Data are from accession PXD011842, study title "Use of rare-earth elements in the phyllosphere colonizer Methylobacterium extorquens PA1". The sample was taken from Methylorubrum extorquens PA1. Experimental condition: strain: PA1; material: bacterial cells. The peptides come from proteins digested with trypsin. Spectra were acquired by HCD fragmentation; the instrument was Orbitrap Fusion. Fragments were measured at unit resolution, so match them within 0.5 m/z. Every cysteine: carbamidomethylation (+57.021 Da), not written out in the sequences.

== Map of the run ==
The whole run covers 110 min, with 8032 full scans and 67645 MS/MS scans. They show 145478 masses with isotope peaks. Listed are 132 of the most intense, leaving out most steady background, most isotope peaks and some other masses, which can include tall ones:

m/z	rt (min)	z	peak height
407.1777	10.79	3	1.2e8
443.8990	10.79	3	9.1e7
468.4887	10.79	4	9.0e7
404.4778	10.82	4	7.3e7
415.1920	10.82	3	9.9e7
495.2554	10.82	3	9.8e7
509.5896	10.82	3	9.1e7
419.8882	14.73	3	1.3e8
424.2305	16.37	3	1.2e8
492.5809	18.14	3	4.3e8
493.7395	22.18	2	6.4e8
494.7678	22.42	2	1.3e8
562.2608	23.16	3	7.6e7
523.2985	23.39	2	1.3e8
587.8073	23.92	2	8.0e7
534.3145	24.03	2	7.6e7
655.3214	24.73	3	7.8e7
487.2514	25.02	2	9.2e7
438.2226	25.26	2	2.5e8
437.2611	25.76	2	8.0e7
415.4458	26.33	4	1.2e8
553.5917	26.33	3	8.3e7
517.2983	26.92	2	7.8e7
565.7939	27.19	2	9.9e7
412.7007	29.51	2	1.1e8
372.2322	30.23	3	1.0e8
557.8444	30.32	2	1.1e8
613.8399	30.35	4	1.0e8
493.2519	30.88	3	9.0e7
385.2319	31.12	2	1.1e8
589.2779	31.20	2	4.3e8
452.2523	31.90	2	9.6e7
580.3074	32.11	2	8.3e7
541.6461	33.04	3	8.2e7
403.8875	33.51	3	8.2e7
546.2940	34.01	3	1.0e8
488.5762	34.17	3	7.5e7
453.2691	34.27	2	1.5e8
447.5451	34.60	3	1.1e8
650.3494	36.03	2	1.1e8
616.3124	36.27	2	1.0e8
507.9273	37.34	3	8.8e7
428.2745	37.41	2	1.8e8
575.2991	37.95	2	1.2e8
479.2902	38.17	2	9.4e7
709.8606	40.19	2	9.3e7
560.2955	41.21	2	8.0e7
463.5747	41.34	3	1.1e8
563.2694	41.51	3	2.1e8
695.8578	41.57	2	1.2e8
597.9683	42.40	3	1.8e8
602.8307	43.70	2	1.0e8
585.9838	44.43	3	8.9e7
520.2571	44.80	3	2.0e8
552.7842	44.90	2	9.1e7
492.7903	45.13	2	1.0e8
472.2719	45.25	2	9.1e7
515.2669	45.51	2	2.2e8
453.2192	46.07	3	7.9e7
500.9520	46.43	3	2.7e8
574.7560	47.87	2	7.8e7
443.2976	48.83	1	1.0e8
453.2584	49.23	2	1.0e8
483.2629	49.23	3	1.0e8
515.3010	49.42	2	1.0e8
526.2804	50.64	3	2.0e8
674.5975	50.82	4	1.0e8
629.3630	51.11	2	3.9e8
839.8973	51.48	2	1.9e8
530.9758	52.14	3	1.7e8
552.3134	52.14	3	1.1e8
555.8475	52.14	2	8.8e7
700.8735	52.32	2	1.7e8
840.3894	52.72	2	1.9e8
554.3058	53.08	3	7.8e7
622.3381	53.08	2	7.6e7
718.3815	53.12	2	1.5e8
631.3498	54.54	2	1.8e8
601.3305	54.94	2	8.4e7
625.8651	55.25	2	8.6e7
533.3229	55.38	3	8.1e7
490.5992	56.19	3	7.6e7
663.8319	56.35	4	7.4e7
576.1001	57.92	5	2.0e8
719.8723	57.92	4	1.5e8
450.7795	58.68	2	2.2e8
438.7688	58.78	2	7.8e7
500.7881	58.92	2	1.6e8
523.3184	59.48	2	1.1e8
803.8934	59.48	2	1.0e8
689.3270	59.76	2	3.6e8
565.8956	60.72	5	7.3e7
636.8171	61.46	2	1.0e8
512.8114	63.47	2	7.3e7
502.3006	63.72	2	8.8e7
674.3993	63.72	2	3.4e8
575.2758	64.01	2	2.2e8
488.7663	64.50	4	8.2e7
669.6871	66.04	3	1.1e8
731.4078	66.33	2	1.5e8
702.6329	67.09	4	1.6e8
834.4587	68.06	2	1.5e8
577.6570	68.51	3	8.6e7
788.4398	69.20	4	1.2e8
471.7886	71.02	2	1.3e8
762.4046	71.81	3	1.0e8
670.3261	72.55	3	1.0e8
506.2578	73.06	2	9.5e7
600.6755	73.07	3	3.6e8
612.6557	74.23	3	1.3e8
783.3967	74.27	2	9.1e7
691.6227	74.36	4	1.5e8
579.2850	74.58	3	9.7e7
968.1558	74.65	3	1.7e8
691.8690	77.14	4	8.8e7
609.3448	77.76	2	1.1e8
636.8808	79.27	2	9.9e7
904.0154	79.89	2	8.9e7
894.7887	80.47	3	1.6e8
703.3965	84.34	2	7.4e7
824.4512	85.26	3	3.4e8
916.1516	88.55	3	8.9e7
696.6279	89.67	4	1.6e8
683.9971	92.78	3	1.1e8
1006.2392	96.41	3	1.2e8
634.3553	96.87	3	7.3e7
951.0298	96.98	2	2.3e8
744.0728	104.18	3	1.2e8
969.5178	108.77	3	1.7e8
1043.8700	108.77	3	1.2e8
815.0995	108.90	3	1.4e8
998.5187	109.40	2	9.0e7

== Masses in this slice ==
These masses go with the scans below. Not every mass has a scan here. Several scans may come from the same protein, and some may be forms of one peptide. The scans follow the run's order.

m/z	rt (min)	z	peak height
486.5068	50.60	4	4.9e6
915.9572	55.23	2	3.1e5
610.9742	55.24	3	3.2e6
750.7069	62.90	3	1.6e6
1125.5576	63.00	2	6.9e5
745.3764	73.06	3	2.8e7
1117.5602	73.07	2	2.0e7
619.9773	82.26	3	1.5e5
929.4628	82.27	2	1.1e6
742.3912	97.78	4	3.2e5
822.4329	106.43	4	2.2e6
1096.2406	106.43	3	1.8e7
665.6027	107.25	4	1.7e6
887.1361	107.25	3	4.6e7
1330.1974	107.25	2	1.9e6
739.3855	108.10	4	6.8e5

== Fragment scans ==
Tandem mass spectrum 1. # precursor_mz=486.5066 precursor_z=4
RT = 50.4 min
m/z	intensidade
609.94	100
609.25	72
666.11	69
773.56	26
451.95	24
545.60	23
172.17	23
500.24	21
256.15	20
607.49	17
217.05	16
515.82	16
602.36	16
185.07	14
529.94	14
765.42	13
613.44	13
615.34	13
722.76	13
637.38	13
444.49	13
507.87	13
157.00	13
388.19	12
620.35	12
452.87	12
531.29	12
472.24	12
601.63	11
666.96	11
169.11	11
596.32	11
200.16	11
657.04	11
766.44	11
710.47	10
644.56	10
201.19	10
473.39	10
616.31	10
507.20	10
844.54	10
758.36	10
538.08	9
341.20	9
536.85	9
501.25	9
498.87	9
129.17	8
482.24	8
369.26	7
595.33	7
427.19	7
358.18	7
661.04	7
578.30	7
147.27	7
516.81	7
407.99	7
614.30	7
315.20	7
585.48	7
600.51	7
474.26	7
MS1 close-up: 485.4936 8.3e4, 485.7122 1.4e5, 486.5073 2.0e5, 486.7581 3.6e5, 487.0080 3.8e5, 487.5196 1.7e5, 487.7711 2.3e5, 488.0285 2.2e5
Proposed peptide: MLSPAILGEEHYEVARK, 99%
Assignments: y1-H2O (129.17) | y1 (147.27) | a2 (217.05) | y11+++ (444.49) | y7++ (451.95) | b5 (500.24) | b5 isotope (501.25) | b6-H2O (595.33) | y10-H2O++ (600.51) | y5 (602.36) | y10++ (609.25) | b6 (613.44) | b6 isotope (614.30) | y11++ (666.11) | y12++ (722.76) | y6 (765.42)

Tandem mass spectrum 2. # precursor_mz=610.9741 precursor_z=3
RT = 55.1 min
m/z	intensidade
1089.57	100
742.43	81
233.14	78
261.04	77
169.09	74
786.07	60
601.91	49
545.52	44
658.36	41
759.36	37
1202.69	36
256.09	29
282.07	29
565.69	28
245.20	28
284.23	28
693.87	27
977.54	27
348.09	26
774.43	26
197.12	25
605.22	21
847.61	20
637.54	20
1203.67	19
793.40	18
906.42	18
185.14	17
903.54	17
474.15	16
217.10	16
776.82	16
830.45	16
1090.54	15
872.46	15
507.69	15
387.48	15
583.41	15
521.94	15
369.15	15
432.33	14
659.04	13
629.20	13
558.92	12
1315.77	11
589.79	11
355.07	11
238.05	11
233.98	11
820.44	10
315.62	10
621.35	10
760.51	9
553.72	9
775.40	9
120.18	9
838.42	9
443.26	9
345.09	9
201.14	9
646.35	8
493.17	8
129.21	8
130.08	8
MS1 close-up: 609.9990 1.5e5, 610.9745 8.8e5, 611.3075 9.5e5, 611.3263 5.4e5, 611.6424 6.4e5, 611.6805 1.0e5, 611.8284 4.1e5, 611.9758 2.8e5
Proposed peptide: M[Oxidation]LSPAILGEEHYEVAR, 99%
Assignments: a1 (120.18) | a2 (233.14) | b2 (261.04) | y3 or y8+++ (345.09) | b3 (348.09) | y4 (474.15) | y9++ (545.52) | y10++ (601.91) | precursor-H2O+++ (605.22) | b6 (629.20) | y5 (637.54) | y11++ (658.36) | y12++ (693.87) | b7 or y13++ (742.43) | y6 (774.43) | y6 isotope (775.40) | y14++ (786.07) | b14++ (793.40) | y7 (903.54) | y9 (1089.57) | y9 isotope (1090.54) | y10 (1202.69) | y10 isotope (1203.67) | y11 (1315.77)

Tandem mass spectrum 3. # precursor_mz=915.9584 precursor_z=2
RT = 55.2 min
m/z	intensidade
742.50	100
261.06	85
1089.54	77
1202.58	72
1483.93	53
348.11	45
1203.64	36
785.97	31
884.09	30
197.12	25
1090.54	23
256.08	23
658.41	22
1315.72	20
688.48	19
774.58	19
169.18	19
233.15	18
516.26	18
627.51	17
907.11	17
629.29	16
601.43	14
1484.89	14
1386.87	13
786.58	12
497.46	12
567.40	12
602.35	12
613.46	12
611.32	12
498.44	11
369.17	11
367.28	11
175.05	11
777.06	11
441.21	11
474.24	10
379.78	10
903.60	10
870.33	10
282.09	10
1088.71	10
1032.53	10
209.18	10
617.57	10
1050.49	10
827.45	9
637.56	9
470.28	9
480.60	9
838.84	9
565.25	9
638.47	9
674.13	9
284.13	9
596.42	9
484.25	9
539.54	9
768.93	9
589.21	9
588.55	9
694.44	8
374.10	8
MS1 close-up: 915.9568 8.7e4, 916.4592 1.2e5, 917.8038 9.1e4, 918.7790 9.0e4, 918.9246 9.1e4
The same neutral mass as scan 2, in a different charge state and at about the same time. Recurring here: scan 2's y5, y6, y7, y9, y10, y11, y11++ and y14++.
Proposed peptide: M[Oxidation]LSPAILGEEHYEVAR, 99%
Assignments: y1 (175.05) | a2 (233.15) | b2 (261.06) | b3 (348.11) | y4 (474.24) | b5 (516.26) | a6 (601.43) | b6-H2O (611.32) | b6 (629.29) | y5 (637.56) | y11++ (658.41) | b7 (742.50) | y6 (774.58) | y14++ (785.97) | y7 (903.60) | precursor-H2O++ (907.11) | y8 (1032.53) | y9 (1089.54) | y9 isotope (1090.54) | y10 (1202.58) | y10 isotope (1203.64) | y11 (1315.72) | y12 (1386.87) | y13 (1483.93) | y13 isotope (1484.89)

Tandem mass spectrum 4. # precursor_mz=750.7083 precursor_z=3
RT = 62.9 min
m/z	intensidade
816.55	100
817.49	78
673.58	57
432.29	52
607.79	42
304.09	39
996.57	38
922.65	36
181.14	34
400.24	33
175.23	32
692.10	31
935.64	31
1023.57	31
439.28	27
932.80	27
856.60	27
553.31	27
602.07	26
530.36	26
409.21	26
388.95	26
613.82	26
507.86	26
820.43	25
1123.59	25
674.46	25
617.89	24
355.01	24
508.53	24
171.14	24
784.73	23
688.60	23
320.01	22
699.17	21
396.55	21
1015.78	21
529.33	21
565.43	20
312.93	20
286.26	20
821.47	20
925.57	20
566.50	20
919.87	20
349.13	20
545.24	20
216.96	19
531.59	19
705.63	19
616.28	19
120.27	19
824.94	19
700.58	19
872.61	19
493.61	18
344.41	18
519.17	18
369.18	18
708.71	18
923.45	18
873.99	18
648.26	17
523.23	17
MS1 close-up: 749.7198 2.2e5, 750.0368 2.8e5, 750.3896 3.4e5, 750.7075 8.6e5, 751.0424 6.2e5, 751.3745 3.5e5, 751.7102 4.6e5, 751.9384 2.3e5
Proposed peptide: IPSAVGYQPTLSTDM[Oxidation]GALQER, 99%
Assignments: y1 (175.23) | y3++ (216.96) | y2-H2O (286.26) | y2 (304.09) | b4 (369.18) | y3 (432.29) | b10++ (507.86) | y4 (545.24) | b12++ (607.79) | y5 (616.28) | y6 (673.58) | y6 isotope (674.46) | b7 (688.60) | b8 (816.55) | y7 (820.43) | y8 (935.64) | y10 (1123.59)

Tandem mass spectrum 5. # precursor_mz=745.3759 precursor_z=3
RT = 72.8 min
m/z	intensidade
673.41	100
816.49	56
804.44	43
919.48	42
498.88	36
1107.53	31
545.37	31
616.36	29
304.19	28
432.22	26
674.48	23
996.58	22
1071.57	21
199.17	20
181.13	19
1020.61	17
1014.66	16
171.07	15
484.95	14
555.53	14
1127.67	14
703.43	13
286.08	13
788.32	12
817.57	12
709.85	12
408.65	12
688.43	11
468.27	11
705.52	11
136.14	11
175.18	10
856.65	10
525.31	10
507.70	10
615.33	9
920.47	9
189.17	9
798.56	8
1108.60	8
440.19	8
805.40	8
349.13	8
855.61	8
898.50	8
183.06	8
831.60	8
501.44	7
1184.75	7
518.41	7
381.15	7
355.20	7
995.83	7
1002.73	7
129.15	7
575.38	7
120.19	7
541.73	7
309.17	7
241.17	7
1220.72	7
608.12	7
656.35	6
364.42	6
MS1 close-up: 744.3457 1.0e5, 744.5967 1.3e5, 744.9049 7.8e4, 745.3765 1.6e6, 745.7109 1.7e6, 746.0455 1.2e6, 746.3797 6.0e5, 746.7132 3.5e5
Compared with scan 4, the neutral mass is about 16.00 Da lighter. Recurring here: scan 4's b10++, b12++, y1, y2, y3, y4, y5 and y6. Shifted by that mass: that scan's y7 to 804.44, y8 to 919.48, y10 to 1107.53.
Proposed peptide: IPSAVGYQPTLSTDMGALQER, 99%
Assignments: immonium Y (136.14) | y1 (175.18) | y2 (304.19) | y5++ (309.17) | y3 (432.22) | b5 (468.27) | b10-H2O++ (498.88) | b10++ (507.70) | b6 (525.31) | y4 (545.37) | b11-H2O++ (555.53) | b12++ (608.12) | y5 (616.36) | y6-NH3 (656.35) | y6 (673.41) | y6 isotope (674.48) | b7 (688.43) | y13++ (709.85) | b8-H2O (798.56) | y7 (804.44) | y7 isotope (805.40) | b8 (816.49) | b8 isotope (817.57) | y15++ (855.61) | y8 (919.48) | y8 isotope (920.47) | b10-H2O (996.58) | b10 (1014.66) | y9 (1020.61) | y10 (1107.53) | y10 isotope (1108.60) | b11 (1127.67) | y11 (1220.72)

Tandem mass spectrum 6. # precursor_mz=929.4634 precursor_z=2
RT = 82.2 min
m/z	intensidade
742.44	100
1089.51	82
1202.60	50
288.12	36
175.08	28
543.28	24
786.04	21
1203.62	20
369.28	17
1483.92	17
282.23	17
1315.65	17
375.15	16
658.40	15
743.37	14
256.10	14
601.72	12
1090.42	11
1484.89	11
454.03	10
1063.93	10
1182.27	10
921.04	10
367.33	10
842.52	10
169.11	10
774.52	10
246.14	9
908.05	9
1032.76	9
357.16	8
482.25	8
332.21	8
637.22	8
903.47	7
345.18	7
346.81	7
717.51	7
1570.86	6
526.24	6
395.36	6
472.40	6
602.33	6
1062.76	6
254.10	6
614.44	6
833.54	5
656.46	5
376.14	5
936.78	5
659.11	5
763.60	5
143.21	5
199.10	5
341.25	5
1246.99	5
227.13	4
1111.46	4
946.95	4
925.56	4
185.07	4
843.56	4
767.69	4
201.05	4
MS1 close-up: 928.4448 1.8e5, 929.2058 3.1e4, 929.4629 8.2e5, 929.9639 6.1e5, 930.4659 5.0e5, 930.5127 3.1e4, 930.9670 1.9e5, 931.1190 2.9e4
Relative to scan 3, this peptide measures about 27.01 Da heavier. Recurring here: that scan's y6, y7, y9, y10, y11, y11++, y13 and y14++. Moved by the same mass: that scan's b2 to 288.12, b3 to 375.15, b5 to 543.28, b6 to 656.46.
Proposed peptide: [Carbamyl]-MLSPAILGEEHYEVAR, 85%; else anything else, 15%
Assignments: b1 or y1 (175.08) | y2 (246.14) | b2 (288.12) | y3 (345.18) | b3-H2O (357.16) | b3 (375.15) | b3 isotope (376.14) | b4 (472.40) | b5-NH3 (526.24) | b5 (543.28) | y10++ (601.72) | y5 (637.22) | b6 (656.46) | y11++ (658.40) | y13++ (742.44) | y6 (774.52) | y14++ (786.04) | y15++ or b15++ (842.52) | y7 (903.47) | y9 (1089.51) | y9 isotope (1090.42) | y10 (1202.60) | y11 (1315.65) | y13 (1483.92) | y13 isotope (1484.89) | y14 (1570.86)

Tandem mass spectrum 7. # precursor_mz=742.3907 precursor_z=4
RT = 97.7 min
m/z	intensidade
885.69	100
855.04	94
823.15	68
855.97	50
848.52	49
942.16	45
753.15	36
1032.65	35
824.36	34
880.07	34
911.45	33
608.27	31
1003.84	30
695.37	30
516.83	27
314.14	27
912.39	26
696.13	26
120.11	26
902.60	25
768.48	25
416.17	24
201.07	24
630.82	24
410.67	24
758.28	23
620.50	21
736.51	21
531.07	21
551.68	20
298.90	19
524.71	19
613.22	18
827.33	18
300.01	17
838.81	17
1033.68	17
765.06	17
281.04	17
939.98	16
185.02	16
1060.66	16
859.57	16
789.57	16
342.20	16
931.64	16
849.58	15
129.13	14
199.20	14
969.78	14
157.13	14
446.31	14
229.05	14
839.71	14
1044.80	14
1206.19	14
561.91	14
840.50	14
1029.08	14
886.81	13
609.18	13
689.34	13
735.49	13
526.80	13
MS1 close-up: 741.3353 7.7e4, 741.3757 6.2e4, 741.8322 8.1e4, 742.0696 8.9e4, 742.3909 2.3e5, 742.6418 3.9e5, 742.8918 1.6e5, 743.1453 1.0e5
Proposed peptide: YKSLQDIIAILGM[Oxidation]DELSEEDKLTVAR, 99%
Assignments: y1-H2O (157.13) | y2-NH3 (229.05) | y4 (446.31) | b9++ (516.83) | y9++ (531.07) | y16+++ (608.27) | b5 (620.50) | y11++ (630.82) | y12++ (695.37) | b6 (735.49) | y13++ (753.15) | b14++ (789.57) | b7 (848.52) | b7 isotope (849.58) | y15++ (855.04) | y16++ (911.45) | y8 or b25+++ (931.64) | y18++ (1003.84) | b9 (1032.65) | b9 isotope (1033.68) | y9 (1060.66)

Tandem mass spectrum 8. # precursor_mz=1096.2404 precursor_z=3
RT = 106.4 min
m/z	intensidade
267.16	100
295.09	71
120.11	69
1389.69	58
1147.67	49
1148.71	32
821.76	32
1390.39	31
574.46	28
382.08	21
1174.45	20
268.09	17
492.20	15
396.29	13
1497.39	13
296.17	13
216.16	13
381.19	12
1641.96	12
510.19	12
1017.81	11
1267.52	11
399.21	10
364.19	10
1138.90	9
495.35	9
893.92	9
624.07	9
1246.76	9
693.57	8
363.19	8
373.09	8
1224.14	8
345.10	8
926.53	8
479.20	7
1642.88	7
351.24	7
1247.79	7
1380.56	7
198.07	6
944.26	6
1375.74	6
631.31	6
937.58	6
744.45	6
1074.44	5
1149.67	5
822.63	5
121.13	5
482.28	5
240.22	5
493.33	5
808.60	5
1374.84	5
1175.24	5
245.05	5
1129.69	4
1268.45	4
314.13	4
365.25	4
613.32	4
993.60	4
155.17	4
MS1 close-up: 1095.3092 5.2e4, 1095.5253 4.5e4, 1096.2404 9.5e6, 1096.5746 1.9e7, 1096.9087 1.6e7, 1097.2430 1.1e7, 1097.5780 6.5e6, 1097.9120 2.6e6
Proposed peptide: FFSQPFSVAEIFTGSPGIQVPLEDTIKGFK, 99%
Assignments: immonium F (120.11) | y4++ (240.22) | a2 (267.16) | b2 (295.09) | y3 (351.24) | b3-H2O (364.19) | b3 (382.08) | y4 (479.20) | a4 (482.28) | b4-H2O (492.20) | b4-H2O isotope (493.33) | b4 (510.19) | y10++ or y5-H2O (574.46) | y6 (693.57) | y13++ (744.45) | y7 (808.60) | y15++ (821.76) | y17++ (893.92) | y26+++ (926.53) | y8 (937.58) | y18++ (944.26) | y19++ (1017.81) | y20++ (1074.44) | y21++ (1138.90) | y10 (1147.67) | y10 isotope (1148.71) | y22++ (1174.45) | y23++ (1224.14) | y11 (1246.76) | y11 isotope (1247.79) | y24++ (1267.52) | y12 (1374.84) | y26++ (1389.69) | b28++ (1497.39) | y15 (1641.96) | y15 isotope (1642.88)

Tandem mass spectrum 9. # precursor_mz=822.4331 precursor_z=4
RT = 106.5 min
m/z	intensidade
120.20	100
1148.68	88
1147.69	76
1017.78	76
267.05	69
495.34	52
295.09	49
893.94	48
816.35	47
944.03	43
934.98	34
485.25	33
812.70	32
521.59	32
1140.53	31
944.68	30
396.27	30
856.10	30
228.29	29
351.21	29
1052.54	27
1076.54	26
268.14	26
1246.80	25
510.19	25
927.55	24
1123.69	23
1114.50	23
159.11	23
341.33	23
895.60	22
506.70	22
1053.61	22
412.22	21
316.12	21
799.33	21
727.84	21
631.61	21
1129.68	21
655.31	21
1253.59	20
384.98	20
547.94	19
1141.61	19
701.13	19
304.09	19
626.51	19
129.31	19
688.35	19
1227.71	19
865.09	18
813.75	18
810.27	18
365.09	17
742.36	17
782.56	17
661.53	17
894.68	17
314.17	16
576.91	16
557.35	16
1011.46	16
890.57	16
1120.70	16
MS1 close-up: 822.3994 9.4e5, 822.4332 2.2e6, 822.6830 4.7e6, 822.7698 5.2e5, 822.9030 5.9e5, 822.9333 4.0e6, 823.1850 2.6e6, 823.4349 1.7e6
The same neutral mass as scan 8, at another charge and at about the same time. The peaks in common include that scan's b2, b4, y3, y10, y11, y17++, y18++ and y19++.
Proposed peptide: FFSQPFSVAEIFTGSPGIQVPLEDTIKGFK, 90%
Assignments: immonium F (120.20) | a2 (267.05) | b2 (295.09) | y3 (351.21) | b4 (510.19) | y23+++ (816.35) | y16-H2O++ (856.10) | y16++ (865.09) | y17++ (893.94) | y18++ (944.03) | b9 (1011.46) | y19++ (1017.78) | y21-H2O++ or y10-H2O (1129.68) | b10 (1140.53) | b10 isotope (1141.61) | y10 (1147.69) | y11 (1246.80) | b11 (1253.59)

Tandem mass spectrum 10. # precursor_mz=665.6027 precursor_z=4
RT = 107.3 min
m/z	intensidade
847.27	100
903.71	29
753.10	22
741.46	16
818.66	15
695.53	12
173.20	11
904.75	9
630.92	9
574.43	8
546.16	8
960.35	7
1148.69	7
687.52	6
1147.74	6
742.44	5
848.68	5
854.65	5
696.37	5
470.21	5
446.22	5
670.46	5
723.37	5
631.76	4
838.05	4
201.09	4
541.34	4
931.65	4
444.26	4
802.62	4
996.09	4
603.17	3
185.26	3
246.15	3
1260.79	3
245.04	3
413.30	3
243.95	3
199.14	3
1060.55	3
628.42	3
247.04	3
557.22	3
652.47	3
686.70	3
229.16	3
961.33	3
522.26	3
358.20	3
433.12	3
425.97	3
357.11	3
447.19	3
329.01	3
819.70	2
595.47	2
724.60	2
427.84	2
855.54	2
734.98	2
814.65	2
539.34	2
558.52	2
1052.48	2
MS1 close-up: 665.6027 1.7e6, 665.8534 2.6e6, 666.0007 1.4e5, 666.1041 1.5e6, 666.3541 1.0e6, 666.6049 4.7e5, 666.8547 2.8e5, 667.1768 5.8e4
Compared with scan 7, this peptide measures about 307.15 Da lighter. Shared peaks include that scan's y4, y9, y11++, y12++ and y13++.
Proposed peptide: SLQDIIAILGMDELSEEDKLTVAR, 99%
Assignments: a2 or y3++ (173.20) | b2 (201.09) | y2-NH3 (229.16) | y2 (246.15) | b4 (444.26) | y4 (446.22) | b5-H2O (539.34) | b5 (557.22) | y10++ (574.43) | y11++ (630.92) | b6-H2O (652.47) | y6 (687.52) | y12++ (695.53) | b7 (741.46) | b7 isotope (742.44) | y13++ (753.10) | y7 (802.62) | y14++ (818.66) | y15++ (847.27) | b8 (854.65) | b8 isotope (855.54) | y16++ (903.71) | y8 (931.65) | y9 (1060.55) | y10 (1147.74) | y11 (1260.79)

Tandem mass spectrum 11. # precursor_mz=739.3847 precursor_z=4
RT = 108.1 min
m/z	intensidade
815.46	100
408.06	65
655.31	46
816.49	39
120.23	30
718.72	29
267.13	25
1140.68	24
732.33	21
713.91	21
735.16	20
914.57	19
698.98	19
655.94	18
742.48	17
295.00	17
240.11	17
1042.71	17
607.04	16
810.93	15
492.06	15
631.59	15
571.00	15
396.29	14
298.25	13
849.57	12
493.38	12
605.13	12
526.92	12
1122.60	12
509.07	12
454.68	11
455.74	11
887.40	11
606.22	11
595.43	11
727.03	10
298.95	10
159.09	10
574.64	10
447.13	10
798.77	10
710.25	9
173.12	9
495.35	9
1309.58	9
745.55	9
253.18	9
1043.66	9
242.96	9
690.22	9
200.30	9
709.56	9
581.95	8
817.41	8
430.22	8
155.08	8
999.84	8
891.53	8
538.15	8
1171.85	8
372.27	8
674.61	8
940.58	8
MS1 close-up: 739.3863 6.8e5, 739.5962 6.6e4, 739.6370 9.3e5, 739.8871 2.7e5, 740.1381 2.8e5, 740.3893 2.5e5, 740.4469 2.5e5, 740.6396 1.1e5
Against scan 8, the neutral mass is about 332.19 Da lighter. The peaks in common include that scan's b2. Shifted by that mass, divided by the ion's charge: that scan's y10 to 815.46 (y7 here), y11 to 914.57 (y8 here), y12 to 1042.71 (y9 here), y15++ to 655.31 (y12++ here).
Proposed peptide: FFSQPFSVAEIFTGSPGIQVPLEDTIK, 90%
Assignments: a2 (267.13) | b2 (295.00) | y7++ (408.06) | y12++ (655.31) | y13++ (698.98) | precursor-H2O++++ (735.16) | b13-H2O++ (742.48) | y7 (815.46) | y7 isotope (816.49) | b17-H2O++ (891.53) | y8 (914.57) | b8 (940.58) | y9 (1042.71) | y9 isotope (1043.66) | b10-H2O (1122.60) | b10 (1140.68)

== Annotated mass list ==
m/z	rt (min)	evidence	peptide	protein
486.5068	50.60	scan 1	MLSPAILGEEHYEVARK	atpD
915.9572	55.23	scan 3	M[Oxidation]LSPAILGEEHYEVAR	atpD
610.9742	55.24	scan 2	M[Oxidation]LSPAILGEEHYEVAR	atpD
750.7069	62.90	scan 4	IPSAVGYQPTLSTDM[Oxidation]GALQER	atpD
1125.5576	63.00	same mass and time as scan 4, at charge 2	IPSAVGYQPTLSTDM[Oxidation]GALQER	atpD
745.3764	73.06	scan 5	IPSAVGYQPTLSTDMGALQER	atpD
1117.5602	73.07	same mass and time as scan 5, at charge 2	IPSAVGYQPTLSTDMGALQER	atpD
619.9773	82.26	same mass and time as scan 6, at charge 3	[Carbamyl]-MLSPAILGEEHYEVAR	atpD
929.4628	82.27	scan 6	[Carbamyl]-MLSPAILGEEHYEVAR	atpD
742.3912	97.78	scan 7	YKSLQDIIAILGM[Oxidation]DELSEEDKLTVAR	atpD
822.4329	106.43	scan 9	FFSQPFSVAEIFTGSPGIQVPLEDTIKGFK	atpD
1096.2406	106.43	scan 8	FFSQPFSVAEIFTGSPGIQVPLEDTIKGFK	atpD
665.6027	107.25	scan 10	SLQDIIAILGMDELSEEDKLTVAR	atpD
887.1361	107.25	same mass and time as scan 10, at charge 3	SLQDIIAILGMDELSEEDKLTVAR	atpD
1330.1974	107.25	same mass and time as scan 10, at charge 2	SLQDIIAILGMDELSEEDKLTVAR	atpD
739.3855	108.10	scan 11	FFSQPFSVAEIFTGSPGIQVPLEDTIK	atpD

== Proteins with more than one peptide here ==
- Scans 1, 2, 3, 4, 5, 6, 7, 8, 9, 10 and 11: 7 peptides of ATP synthase subunit beta (atpD, A0A1S1P256, Methylorubrum extorquens). These scans cover residues 284-304, 366-382, 390-415 and 422-451 of its 485 residues.